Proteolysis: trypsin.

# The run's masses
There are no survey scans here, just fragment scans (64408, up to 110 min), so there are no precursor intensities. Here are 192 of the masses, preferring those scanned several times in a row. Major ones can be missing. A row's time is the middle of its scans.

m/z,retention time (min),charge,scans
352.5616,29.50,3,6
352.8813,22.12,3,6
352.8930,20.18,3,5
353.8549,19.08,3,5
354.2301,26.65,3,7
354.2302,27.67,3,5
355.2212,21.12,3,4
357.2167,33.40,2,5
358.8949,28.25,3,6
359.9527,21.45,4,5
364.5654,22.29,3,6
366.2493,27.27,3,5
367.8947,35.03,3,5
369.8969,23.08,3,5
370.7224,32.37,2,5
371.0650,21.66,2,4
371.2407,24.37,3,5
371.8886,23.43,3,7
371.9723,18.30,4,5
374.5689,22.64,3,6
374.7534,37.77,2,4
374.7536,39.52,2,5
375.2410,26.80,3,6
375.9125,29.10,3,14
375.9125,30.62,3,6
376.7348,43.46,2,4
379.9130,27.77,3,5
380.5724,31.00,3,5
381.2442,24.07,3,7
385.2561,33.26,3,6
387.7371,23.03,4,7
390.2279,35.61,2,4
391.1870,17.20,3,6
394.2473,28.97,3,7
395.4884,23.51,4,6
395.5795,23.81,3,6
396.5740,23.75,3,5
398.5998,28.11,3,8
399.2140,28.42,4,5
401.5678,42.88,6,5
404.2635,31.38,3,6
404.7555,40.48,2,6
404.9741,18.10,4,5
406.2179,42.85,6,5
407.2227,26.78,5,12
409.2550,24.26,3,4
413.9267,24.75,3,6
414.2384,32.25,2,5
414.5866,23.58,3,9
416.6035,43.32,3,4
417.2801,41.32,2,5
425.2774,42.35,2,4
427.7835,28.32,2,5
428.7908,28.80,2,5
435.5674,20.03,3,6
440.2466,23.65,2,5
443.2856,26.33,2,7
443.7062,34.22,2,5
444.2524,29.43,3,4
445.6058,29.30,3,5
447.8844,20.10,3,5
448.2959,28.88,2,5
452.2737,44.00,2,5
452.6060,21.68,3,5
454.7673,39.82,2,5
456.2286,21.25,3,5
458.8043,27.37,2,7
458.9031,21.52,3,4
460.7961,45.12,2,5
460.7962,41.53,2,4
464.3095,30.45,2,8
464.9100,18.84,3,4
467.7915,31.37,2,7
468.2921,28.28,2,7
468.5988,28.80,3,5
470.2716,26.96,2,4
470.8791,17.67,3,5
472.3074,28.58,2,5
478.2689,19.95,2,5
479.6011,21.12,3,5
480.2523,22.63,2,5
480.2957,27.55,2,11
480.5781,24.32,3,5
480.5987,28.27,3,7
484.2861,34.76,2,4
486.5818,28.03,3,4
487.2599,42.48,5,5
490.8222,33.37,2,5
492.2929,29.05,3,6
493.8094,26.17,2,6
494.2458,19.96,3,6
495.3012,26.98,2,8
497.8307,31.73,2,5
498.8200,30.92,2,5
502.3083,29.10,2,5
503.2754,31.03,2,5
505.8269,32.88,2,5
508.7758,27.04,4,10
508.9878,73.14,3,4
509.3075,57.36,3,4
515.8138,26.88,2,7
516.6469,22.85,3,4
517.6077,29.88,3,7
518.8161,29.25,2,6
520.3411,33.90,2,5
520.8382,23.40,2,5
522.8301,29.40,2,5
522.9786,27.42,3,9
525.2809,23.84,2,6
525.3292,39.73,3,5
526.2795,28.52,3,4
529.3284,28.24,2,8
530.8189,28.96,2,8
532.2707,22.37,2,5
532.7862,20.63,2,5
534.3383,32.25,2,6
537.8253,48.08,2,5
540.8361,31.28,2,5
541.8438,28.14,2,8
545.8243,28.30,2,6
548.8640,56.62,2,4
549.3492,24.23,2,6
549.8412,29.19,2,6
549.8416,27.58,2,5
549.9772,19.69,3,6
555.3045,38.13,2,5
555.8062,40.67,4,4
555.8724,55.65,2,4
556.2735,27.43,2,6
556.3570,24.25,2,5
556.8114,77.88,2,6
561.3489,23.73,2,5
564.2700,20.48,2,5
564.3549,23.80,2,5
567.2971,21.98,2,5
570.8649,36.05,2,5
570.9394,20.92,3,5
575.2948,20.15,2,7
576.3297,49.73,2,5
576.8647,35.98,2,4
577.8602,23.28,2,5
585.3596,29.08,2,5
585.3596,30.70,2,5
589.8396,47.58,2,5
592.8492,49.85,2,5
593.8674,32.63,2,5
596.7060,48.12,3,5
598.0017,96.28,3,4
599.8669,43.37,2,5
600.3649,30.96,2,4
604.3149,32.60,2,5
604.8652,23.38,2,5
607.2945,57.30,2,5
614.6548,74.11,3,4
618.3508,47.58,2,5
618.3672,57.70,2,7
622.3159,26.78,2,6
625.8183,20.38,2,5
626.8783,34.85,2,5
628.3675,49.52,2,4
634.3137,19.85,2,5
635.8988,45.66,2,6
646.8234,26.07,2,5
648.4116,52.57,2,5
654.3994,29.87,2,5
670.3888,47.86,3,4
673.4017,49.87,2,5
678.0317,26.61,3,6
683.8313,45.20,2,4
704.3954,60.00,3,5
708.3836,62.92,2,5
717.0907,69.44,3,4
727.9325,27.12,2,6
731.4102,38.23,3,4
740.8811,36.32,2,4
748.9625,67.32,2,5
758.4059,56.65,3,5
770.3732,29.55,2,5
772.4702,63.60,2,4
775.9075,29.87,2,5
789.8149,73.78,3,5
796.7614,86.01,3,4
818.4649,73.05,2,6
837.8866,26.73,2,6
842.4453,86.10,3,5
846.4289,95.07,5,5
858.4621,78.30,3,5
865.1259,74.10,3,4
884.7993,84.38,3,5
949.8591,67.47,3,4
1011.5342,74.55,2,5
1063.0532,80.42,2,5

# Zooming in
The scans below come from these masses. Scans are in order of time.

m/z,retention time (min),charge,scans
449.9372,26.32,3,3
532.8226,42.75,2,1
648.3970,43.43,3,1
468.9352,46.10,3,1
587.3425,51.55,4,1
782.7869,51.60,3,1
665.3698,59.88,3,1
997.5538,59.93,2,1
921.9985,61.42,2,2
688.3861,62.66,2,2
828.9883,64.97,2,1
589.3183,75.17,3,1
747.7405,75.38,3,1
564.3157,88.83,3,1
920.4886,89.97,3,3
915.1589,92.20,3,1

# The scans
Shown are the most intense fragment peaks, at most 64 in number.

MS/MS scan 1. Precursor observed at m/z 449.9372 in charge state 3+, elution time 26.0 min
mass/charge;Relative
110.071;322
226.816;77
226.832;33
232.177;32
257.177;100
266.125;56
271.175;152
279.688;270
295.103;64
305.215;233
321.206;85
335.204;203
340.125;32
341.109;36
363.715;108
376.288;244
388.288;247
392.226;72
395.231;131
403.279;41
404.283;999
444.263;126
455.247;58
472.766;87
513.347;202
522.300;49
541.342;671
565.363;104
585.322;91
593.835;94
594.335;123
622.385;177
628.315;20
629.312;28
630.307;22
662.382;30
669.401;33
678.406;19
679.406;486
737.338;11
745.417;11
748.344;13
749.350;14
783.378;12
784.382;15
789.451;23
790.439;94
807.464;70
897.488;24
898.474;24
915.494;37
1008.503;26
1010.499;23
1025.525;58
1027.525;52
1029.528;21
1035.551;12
Interpreted peaks:
y2 +NK[+304.2071]: 565.363
y3 +G: 622.385
y4 +G: 679.406
y5 +Q: 807.464
y6++ +H: 472.766
b1 +[+304.2071]-V: 404.283
b2 +H: 541.342
b2++: 271.175
b3 +Q: 669.401
b3++: 335.204
b4++ +G: 363.715
b5++ +G: 392.226
b6 +N: 897.488
y4-NH3: 662.382
y5-NH3: 790.439
a1: 376.288
a2: 513.347
prec-NH3+++: 444.263
internal HQ: 266.125
H immonium: 110.071
cleaved tag: 305.215
Leading candidate: [+304.2071]-VHQGGNK[+304.2071] (high)

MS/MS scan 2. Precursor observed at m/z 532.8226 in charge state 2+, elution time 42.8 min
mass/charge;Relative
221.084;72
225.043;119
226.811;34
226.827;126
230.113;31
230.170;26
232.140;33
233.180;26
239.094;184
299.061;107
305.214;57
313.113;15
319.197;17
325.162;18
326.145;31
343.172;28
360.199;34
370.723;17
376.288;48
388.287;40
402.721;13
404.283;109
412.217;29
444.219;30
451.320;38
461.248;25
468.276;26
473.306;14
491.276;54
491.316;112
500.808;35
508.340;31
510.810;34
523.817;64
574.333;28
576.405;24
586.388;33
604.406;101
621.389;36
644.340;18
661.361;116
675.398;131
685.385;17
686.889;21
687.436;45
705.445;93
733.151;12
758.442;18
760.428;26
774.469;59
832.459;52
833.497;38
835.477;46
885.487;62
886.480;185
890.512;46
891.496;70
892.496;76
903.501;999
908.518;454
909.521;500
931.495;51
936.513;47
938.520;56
Interpreted peaks:
y2 +GR: 232.140
y3 +Q: 360.199
y4 +T: 461.248
y5 +L: 574.333
y6 +S: 661.361
b1 +[+304.2071]-V: 404.283
b2 +S: 491.316
b3 +L: 604.406
b4 +T: 705.445
b5 +Q: 833.497
b6 +G: 890.512
y3-NH3: 343.172
y4-NH3: 444.219
y6-NH3: 644.340
b2-H2O: 473.306
b3-H2O: 586.388
b4-H2O: 687.436
a1: 376.288
a3: 576.405
prec-H2O++: 523.817
cleaved tag: 305.214
Leading candidate: [+304.2071]-VSLTQGR (high)

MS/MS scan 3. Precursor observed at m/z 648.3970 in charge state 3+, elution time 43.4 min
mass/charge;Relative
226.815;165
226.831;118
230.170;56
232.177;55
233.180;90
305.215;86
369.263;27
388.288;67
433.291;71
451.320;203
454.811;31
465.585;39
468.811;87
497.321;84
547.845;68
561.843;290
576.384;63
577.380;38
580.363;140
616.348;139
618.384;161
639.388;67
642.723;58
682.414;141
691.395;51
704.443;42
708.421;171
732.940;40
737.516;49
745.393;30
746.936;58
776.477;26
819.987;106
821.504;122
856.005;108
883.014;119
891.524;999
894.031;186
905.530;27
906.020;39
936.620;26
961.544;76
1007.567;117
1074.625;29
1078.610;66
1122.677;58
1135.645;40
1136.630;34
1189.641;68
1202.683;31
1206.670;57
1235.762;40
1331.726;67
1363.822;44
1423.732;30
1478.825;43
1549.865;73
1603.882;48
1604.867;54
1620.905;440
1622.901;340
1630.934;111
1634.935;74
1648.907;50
Interpreted peaks:
y1 +K[+304.2071]: 451.320
y2 +E: 580.363
y3 +Q: 708.421
y4 +L: 821.504
b5: 1122.677
b5++: 561.843
b6 +L: 1235.762
b6++: 618.384
b7 +Q: 1363.822
b7++: 682.414
b8++ +E: 746.936
y3-NH3: 691.395
prec-NH3+++: 642.723
cleaved tag: 305.215
Leading candidate: [+304.2071]-NAEK[+304.2071]ALQEK[+304.2071] (fairly high)

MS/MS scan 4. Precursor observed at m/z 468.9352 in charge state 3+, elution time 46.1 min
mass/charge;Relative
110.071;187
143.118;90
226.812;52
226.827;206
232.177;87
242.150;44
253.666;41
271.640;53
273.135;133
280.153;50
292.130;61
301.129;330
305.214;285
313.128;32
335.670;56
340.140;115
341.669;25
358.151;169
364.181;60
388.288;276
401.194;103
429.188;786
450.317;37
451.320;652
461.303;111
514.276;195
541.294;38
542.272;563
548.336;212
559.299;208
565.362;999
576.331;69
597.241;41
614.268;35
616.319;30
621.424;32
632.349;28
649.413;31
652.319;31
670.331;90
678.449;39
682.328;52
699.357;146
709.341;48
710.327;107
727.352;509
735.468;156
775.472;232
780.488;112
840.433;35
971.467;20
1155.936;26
Interpreted peaks:
y1 +K[+304.2071]: 451.320
y2 +N: 565.362
y3 +L: 678.449
y4 +G: 735.468
b2 +HY: 301.129
b3 +G: 358.151
b4 +A: 429.188
b5 +L: 542.272
b5++: 271.640
b6 +Q: 670.331
b6++: 335.670
b7 +G: 727.352
b7++: 364.181
b8 +L: 840.433
y2-NH3: 548.336
b3-H2O: 340.140
b6-H2O: 652.319
b7-H2O: 709.341
b7-NH3: 710.327
a2: 273.135
a4: 401.194
a5: 514.276
a7: 699.357
internal LQ: 242.150
internal YGA: 292.130
H immonium: 110.071
cleaved tag: 305.214
Leading candidate: HYGALQGLNK[+304.2071] (high)

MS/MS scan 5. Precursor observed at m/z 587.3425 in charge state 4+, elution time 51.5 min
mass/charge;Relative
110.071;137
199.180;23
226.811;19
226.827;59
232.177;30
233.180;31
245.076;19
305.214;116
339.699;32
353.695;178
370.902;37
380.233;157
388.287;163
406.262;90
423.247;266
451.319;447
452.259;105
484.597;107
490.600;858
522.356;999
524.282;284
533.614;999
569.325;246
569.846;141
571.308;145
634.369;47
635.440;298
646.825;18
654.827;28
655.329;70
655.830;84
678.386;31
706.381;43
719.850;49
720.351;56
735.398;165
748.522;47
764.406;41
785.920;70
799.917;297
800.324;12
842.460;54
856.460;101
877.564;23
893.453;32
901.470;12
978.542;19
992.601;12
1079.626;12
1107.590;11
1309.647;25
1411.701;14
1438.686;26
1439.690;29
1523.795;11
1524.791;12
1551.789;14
Interpreted peaks:
y1 +K[+304.2071]: 451.319
y2 +A: 522.356
y3 +I: 635.440
y4 +L: 748.522
y5 +E: 877.564
y6 +D: 992.601
y7 +S: 1079.626
b1 +[+304.2071]-T: 406.262
b2 +Y: 569.325
b3 +H: 706.381
b3++: 353.695
b4++ +K[+304.2071]: 569.846
b4+++: 380.233
b5++ +E: 634.369
b5+++: 423.247
b6+++ +S: 452.259
b7++ +D: 735.398
b7+++: 490.600
b8++ +E: 799.917
b8+++: 533.614
b9++ +L: 856.460
b9+++: 571.308
a3: 678.386
internal DE: 245.076
internal K[+304.2071]ESD: 764.406
H immonium: 110.071
cleaved tag: 305.214
Leading candidate: [+304.2071]-TYHK[+304.2071]ESDELIAK[+304.2071] (high)

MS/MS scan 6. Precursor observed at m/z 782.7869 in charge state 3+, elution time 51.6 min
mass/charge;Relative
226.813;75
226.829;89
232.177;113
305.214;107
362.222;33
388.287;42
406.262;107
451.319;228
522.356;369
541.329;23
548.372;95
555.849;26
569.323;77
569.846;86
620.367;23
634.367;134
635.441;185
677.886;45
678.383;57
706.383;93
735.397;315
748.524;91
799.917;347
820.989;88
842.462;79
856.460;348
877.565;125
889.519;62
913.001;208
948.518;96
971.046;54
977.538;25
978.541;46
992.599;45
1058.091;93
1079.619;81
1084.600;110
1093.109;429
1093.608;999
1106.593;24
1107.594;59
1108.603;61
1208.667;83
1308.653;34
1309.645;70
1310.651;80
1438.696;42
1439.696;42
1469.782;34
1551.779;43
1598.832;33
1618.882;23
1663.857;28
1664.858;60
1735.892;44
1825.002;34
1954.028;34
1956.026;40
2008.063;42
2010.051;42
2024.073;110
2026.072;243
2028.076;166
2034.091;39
Same neutral mass as scan 5, at another charge and at about the same time. Shared peaks include scan 5's b9++, y1, y2, y3, y4, y5, y6 and y7.
Interpreted peaks:
y1 +K[+304.2071]: 451.319
y2 +A: 522.356
y3 +I: 635.441
y4 +L: 748.524
y5 +E: 877.565
y6 +D: 992.599
y7 +S: 1079.619
y8 +E: 1208.667
y9++ +K[+304.2071]: 820.989
y10++ +H: 889.519
y11++ +Y: 971.046
b1 +[+304.2071]-T: 406.262
b2 +Y: 569.323
b3 +H: 706.383
b4++ +K[+304.2071]: 569.846
b5++ +E: 634.367
b6++ +S: 677.886
b7 +D: 1469.782
b7++: 735.397
b8 +E: 1598.832
b8++: 799.917
b9++ +L: 856.460
b10 +I: 1825.002
b10++: 913.001
b11++ +A: 948.518
a2: 541.329
a3: 678.383
cleaved tag: 305.214
Leading candidate: [+304.2071]-TYHK[+304.2071]ESDELIAK[+304.2071] (high)

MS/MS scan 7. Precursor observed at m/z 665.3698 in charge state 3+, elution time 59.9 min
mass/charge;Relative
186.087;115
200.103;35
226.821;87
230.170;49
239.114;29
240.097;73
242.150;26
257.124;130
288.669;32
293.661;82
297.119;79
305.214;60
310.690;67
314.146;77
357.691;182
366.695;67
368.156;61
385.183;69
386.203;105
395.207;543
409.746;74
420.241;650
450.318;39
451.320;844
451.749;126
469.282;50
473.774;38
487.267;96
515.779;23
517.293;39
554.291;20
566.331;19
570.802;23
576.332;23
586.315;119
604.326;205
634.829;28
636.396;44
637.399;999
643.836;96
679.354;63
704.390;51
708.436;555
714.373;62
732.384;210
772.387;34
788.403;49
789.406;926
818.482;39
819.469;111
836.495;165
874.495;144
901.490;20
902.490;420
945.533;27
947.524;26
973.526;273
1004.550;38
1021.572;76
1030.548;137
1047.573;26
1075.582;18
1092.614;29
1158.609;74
Interpreted peaks:
y1 +K[+304.2071]: 451.320
y2 +W: 637.399
y3 +A: 708.436
y4 +Q: 836.495
y6 +GQ: 1021.572
y7 +A: 1092.614
b1 +[+304.2071]-D: 420.241
b2 +P: 517.293
b3 +S: 604.326
b4 +Q: 732.384
b5 +G: 789.406
b6 +L: 902.490
b7 +A: 973.526
b8 +G: 1030.548
b9 +Q: 1158.609
y2-NH3++: 310.690
y4-H2O: 818.482
y4-NH3: 819.469
y5-NH3: 947.524
y6-NH3: 1004.550
y7-NH3: 1075.582
b3-H2O: 586.315
b4-H2O: 714.373
a3: 576.332
a4: 704.390
a6: 874.495
a7: 945.533
internal QG: 186.087
internal QA: 200.103
internal GLA: 242.150
internal QQ: 257.124
internal GQQ: 314.146
internal AGQQ: 385.183
internal SQGL: 386.203
internal PSQGLA: 554.291
cleaved tag: 305.214
Leading candidate: [+304.2071]-DPSQGLAGQQAWK[+304.2071] (high)

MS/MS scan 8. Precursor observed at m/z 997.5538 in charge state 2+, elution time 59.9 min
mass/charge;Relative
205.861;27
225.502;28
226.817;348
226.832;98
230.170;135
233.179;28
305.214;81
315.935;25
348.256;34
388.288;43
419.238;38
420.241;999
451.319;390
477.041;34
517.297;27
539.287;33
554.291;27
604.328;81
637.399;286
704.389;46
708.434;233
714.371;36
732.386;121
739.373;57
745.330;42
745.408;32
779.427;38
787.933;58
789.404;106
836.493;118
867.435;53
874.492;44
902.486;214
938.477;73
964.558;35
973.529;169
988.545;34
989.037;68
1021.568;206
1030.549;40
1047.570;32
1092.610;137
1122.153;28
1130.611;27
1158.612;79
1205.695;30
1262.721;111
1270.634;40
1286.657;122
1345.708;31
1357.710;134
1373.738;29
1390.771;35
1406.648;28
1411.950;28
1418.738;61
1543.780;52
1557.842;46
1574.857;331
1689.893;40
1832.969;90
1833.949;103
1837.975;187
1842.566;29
Same neutral mass as scan 7, at another charge and at about the same time. The peaks in common include scan 7's b8, b9, y1, y2, y3, y4, y6 and y7.
Interpreted peaks:
y1 +K[+304.2071]: 451.319
y2 +W: 637.399
y3 +A: 708.434
y4 +Q: 836.493
y5 +Q: 964.558
y6 +G: 1021.568
y7 +A: 1092.610
y8 +L: 1205.695
y9 +G: 1262.721
y10 +Q: 1390.771
y12 +PS: 1574.857
y12++: 787.933
b1 +[+304.2071]-D: 420.241
b2 +P: 517.297
b3 +S: 604.328
b4 +Q: 732.386
b5 +G: 789.404
b6 +L: 902.486
b7 +A: 973.529
b8 +G: 1030.549
b9 +Q: 1158.612
b10 +Q: 1286.657
b11 +A: 1357.710
b12 +W: 1543.780
y10-NH3: 1373.738
y12-NH3: 1557.842
y12-NH3++: 779.427
b4-H2O: 714.371
a4: 704.389
a6: 874.492
a9: 1130.611
prec-H2O++: 988.545
prec-NH3++: 989.037
internal PSQGLA: 554.291
cleaved tag: 305.214
Leading candidate: [+304.2071]-DPSQGLAGQQAWK[+304.2071] (high)

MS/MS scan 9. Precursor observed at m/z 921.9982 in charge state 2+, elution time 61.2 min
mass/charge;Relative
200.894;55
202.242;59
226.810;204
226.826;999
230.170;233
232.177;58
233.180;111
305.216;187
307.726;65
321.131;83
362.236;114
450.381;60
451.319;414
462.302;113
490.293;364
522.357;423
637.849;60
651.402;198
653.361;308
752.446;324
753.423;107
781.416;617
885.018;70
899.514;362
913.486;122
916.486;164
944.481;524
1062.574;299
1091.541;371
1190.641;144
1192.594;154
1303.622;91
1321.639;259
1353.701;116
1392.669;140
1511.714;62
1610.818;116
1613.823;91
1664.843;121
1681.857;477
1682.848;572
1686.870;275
Interpreted peaks:
y1 +K[+304.2071]: 451.319
y2 +A: 522.357
y3 +E: 651.402
y4 +T: 752.446
y5 +F: 899.514
y6 +Y: 1062.574
y7 +Q: 1190.641
y8 +Y: 1353.701
b1 +[+304.2071]-G: 362.236
b2 +Q: 490.293
b3 +Y: 653.361
b4 +Q: 781.416
b5 +Y: 944.481
b6 +F: 1091.541
b7 +T: 1192.594
b8 +E: 1321.639
b9 +A: 1392.669
b8-H2O: 1303.622
a2: 462.302
a4: 753.423
a5: 916.486
prec-NH3++: 913.486
cleaved tag: 305.216
Leading candidate: [+304.2071]-GQYQYFTEAK[+304.2071] (high)

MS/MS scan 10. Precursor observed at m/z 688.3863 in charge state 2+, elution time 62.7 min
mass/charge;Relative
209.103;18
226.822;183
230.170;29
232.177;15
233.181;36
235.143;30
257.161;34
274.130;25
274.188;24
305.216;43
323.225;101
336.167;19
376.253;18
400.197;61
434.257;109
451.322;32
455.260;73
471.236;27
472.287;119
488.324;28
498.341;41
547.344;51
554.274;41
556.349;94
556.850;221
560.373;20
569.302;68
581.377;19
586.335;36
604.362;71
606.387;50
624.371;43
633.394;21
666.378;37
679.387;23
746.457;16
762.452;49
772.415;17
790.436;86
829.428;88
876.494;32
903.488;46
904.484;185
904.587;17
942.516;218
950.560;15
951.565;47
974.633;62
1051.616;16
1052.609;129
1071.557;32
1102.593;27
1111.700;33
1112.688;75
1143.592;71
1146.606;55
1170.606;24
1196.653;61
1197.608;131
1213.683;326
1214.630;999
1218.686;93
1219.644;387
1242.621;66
Interpreted peaks:
y2 +VR: 274.188
y4 +PT: 472.287
y5 +N: 586.335
y6 +W: 772.415
y7 +G: 829.428
y8 +L: 942.516
b1 +[+304.2071]-E: 434.257
b2 +L: 547.344
b3 +G: 604.362
b4 +W: 790.436
b5 +N: 904.484
b7 +PT: 1102.593
y2-NH3: 257.161
y4-NH3: 455.260
y5-NH3: 569.302
a4: 762.452
a5: 876.494
prec-H2O++: 679.387
internal LGWN: 471.236
cleaved tag: 305.216
Leading candidate: [+304.2071]-ELGWNPTVR (high)

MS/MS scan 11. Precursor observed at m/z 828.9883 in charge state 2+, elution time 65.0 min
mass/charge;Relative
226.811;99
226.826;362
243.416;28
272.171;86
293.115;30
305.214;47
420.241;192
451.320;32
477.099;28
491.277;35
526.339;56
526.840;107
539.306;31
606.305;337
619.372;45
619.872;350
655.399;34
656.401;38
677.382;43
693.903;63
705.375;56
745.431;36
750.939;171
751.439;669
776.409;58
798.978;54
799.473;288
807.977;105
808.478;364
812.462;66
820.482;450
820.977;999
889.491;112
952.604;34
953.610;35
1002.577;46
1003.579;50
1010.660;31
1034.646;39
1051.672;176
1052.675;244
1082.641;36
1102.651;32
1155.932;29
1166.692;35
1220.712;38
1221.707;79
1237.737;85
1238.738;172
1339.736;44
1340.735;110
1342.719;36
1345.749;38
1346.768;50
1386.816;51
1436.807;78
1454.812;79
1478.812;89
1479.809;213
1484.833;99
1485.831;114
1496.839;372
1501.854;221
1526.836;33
Interpreted peaks:
y2 +PR: 272.171
y6: 655.399
y9 +ALL: 952.604
y10 +V: 1051.672
y10++: 526.339
y11 +D: 1166.692
y12 +A: 1237.737
y12++: 619.372
b1 +[+304.2071]-D: 420.241
b2 +A: 491.277
b3 +D: 606.305
b4 +V: 705.375
b5 +A: 776.409
b6 +L: 889.491
b7 +L: 1002.577
y5-NH3: 539.306
y10-NH3: 1034.646
y12-NH3: 1220.712
a4: 677.382
prec-NH3++: 820.482
cleaved tag: 305.214
y9 isotope: 953.610
b7 isotope: 1003.579
Leading candidate: [+304.2071]-DADVALLVGARPR (high)

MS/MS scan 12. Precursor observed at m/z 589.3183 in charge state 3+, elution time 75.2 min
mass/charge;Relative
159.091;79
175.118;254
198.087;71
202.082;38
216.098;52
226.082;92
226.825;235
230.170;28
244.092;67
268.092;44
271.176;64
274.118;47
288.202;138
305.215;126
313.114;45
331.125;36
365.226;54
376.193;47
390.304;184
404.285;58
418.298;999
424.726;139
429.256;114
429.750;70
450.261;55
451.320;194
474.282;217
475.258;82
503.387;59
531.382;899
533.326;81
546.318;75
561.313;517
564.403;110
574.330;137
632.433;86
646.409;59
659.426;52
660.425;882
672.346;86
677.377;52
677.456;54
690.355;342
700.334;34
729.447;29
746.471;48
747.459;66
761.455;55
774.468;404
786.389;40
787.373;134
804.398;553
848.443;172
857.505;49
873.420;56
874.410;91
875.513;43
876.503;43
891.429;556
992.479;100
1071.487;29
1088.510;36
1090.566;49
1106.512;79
Interpreted peaks:
y1 +R: 175.118
y2 +L: 288.202
y3 +W: 474.282
y4 +S: 561.313
y5 +E: 690.355
y6 +N: 804.398
y7 +S: 891.429
y8 +T: 992.479
y9 +N: 1106.512
b1 +[+304.2071]-L: 418.298
b2 +L: 531.382
b3 +E: 660.425
b4 +N: 774.468
b5 +T: 875.513
y2-NH3: 271.176
y5-H2O: 672.346
y6-H2O: 786.389
y6-NH3: 787.373
y7-H2O: 873.420
y7-NH3: 874.410
y9-H2O: 1088.510
b5-H2O: 857.505
a1: 390.304
a2: 503.387
a3: 632.433
a4: 746.471
internal NT-H2O: 198.087
internal SN: 202.082
internal NT: 216.098
internal EN-H2O: 226.082
internal EN: 244.092
internal SW: 274.118
internal SNE-H2O: 313.114
internal SNE: 331.125
W immonium: 159.091
cleaved tag: 305.215
Leading candidate: [+304.2071]-LLENTSNESWLR (high)

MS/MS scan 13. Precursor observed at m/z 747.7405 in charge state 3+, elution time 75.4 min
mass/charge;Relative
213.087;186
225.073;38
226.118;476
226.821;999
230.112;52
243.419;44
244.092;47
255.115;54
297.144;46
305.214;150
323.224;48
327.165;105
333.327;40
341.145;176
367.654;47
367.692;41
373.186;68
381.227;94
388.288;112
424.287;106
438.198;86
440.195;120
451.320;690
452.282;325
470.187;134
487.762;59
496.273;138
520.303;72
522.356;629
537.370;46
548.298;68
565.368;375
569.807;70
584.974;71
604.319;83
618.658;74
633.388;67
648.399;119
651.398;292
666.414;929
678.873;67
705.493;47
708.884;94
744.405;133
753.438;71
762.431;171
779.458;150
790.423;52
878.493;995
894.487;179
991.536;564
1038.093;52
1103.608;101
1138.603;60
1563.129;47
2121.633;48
Interpreted peaks:
y1 +K[+304.2071]: 451.320
y2 +A: 522.356
y3 +E: 651.398
y4 +Q: 779.458
y5 +D: 894.487
y6 +P: 991.536
y6++: 496.273
y7 +F: 1138.603
y7++: 569.807
b1 +[+304.2071]-F: 452.282
b2 +I: 565.368
b3 +T: 666.414
b5 +PD: 878.493
b7 +PQ: 1103.608
y3-H2O: 633.388
y4-NH3: 762.431
y4-H2O++: 381.227
y6-NH3++: 487.762
b3-H2O: 648.399
a1: 424.287
a2: 537.370
internal PD: 213.087
internal PQ: 226.118
internal DQ: 244.092
internal DPQ: 341.145
internal PQF: 373.186
internal PDPQ: 438.198
internal PDQE: 470.187
cleaved tag: 305.214
Leading candidate: [+304.2071]-FITPDPQFPDQEAK[+304.2071] (high)

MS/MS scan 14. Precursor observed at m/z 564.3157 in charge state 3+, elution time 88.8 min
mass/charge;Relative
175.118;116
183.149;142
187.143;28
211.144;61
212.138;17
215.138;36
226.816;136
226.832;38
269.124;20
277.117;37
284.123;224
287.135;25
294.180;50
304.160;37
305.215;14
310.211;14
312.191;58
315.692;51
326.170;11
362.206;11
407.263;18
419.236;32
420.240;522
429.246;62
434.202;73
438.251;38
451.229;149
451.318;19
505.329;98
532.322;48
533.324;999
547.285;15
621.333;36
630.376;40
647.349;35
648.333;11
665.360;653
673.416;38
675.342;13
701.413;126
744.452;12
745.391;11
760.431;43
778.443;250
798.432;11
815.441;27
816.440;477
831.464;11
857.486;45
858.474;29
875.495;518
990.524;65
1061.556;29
Interpreted peaks:
y1 +R: 175.118
y2 +E: 304.160
y3 +F: 451.229
y5 +TL: 665.360
y6 +L: 778.443
y7 +P: 875.495
y7++: 438.251
y8 +D: 990.524
y9 +A: 1061.556
b1 +[+304.2071]-D: 420.240
b2 +L: 533.324
b3 +P: 630.376
b4 +A: 701.413
b5 +D: 816.440
y2-NH3: 287.135
y3-NH3: 434.202
y4-NH3: 547.285
y5-H2O: 647.349
y5-NH3: 648.333
y6-H2O: 760.431
y7-H2O: 857.486
y7-NH3: 858.474
y7-H2O++: 429.246
b5-H2O: 798.432
a2: 505.329
a4: 673.416
internal LP-CO: 183.149
internal LT-CO: 187.143
internal LP: 211.144
internal LT: 215.138
internal FE: 277.117
internal PAD: 284.123
internal PLT-H2O: 294.180
internal PLT: 312.191
internal DPL: 326.170
internal TLF: 362.206
cleaved tag: 305.215
Leading candidate: [+304.2071]-DLPADPLTLFER (high)

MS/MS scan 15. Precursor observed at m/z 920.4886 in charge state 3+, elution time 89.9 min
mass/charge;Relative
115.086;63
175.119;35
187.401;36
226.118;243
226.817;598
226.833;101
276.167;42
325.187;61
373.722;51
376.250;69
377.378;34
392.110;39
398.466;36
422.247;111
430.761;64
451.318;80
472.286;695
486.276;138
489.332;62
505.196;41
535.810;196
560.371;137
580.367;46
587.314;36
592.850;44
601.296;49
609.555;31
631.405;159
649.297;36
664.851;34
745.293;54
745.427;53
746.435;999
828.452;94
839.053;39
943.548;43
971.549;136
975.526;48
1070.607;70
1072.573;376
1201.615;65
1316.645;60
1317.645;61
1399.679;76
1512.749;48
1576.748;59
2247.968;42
Interpreted peaks:
y1 +R: 175.119
y2 +T: 276.167
y4 +PV: 472.286
y5 +D: 587.314
y8 +GAL: 828.452
y9 +F: 975.526
y10 +P: 1072.573
y11 +E: 1201.615
y12 +D: 1316.645
y14 +LM[+15.9949]: 1576.748
b1 +[+304.2071]-A: 376.250
b2 +L: 489.332
b3 +A: 560.371
b4 +A: 631.405
b5 +D: 746.435
b7 +PQ: 971.549
b8 +V: 1070.607
y13-CH4SO: 1399.679
a7: 943.548
internal PQ: 226.118
internal PQV: 325.187
internal M[+15.9949]DE: 392.110
internal LM[+15.9949]DE: 505.196
internal PFGALD: 601.296
y12 isotope: 1317.645
Leading candidate: [+304.2071]-ALAADPQVLLM[+15.9949]DEPFGALDPVTR (high)

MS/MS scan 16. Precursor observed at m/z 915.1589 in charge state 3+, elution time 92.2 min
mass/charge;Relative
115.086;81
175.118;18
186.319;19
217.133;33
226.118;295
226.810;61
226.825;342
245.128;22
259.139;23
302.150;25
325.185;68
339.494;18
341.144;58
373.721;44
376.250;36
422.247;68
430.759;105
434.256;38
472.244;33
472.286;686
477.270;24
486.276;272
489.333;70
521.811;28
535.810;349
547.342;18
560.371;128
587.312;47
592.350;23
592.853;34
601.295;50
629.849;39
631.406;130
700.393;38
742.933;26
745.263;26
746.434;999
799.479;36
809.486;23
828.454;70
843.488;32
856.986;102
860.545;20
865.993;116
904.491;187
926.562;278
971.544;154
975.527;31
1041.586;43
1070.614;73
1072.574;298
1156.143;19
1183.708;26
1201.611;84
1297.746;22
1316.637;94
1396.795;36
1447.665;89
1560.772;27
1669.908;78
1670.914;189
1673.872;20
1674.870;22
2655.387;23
Against scan 15, the neutral mass is about 15.99 Da lighter. The peaks in common include scan 15's y1, y4, y5, y8, y9, y10, y11 and y12. Moved by the same mass: scan 15's y14 to 1560.772.
Interpreted peaks:
y1 +R: 175.118
y4 +PVT: 472.286
y5 +D: 587.312
y6 +L: 700.393
y8 +GA: 828.454
y9 +F: 975.527
y10 +P: 1072.574
y11 +E: 1201.611
y12 +D: 1316.637
y14 +LM: 1560.772
b1 +[+304.2071]-A: 376.250
b2 +L: 489.333
b3 +A: 560.371
b4 +A: 631.406
b5 +D: 746.434
b6 +P: 843.488
b7 +Q: 971.544
b8 +V: 1070.614
y2-NH3: 259.139
internal PF-CO: 217.133
internal PQ: 226.118
internal PF: 245.128
internal PFG: 302.150
internal PQV: 325.185
internal DPQ: 341.144
internal PFGALD: 601.295
Leading candidate: [+304.2071]-ALAADPQVLLMDEPFGALDPVTR (high)

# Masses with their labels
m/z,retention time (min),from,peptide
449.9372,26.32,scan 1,[+304.2071]-VHQGGNK[+304.2071]
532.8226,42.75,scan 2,[+304.2071]-VSLTQGR
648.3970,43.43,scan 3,[+304.2071]-NAEK[+304.2071]ALQEK[+304.2071]
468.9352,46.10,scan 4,HYGALQGLNK[+304.2071]
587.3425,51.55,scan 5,[+304.2071]-TYHK[+304.2071]ESDELIAK[+304.2071]
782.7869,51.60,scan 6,[+304.2071]-TYHK[+304.2071]ESDELIAK[+304.2071]
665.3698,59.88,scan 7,[+304.2071]-DPSQGLAGQQAWK[+304.2071]
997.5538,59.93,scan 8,[+304.2071]-DPSQGLAGQQAWK[+304.2071]
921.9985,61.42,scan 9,[+304.2071]-GQYQYFTEAK[+304.2071]
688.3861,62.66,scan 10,[+304.2071]-ELGWNPTVR
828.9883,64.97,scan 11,[+304.2071]-DADVALLVGARPR
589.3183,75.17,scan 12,[+304.2071]-LLENTSNESWLR
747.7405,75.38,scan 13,[+304.2071]-FITPDPQFPDQEAK[+304.2071]
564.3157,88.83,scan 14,[+304.2071]-DLPADPLTLFER
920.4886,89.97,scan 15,[+304.2071]-ALAADPQVLLM[+15.9949]DEPFGALDPVTR
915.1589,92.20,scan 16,[+304.2071]-ALAADPQVLLMDEPFGALDPVTR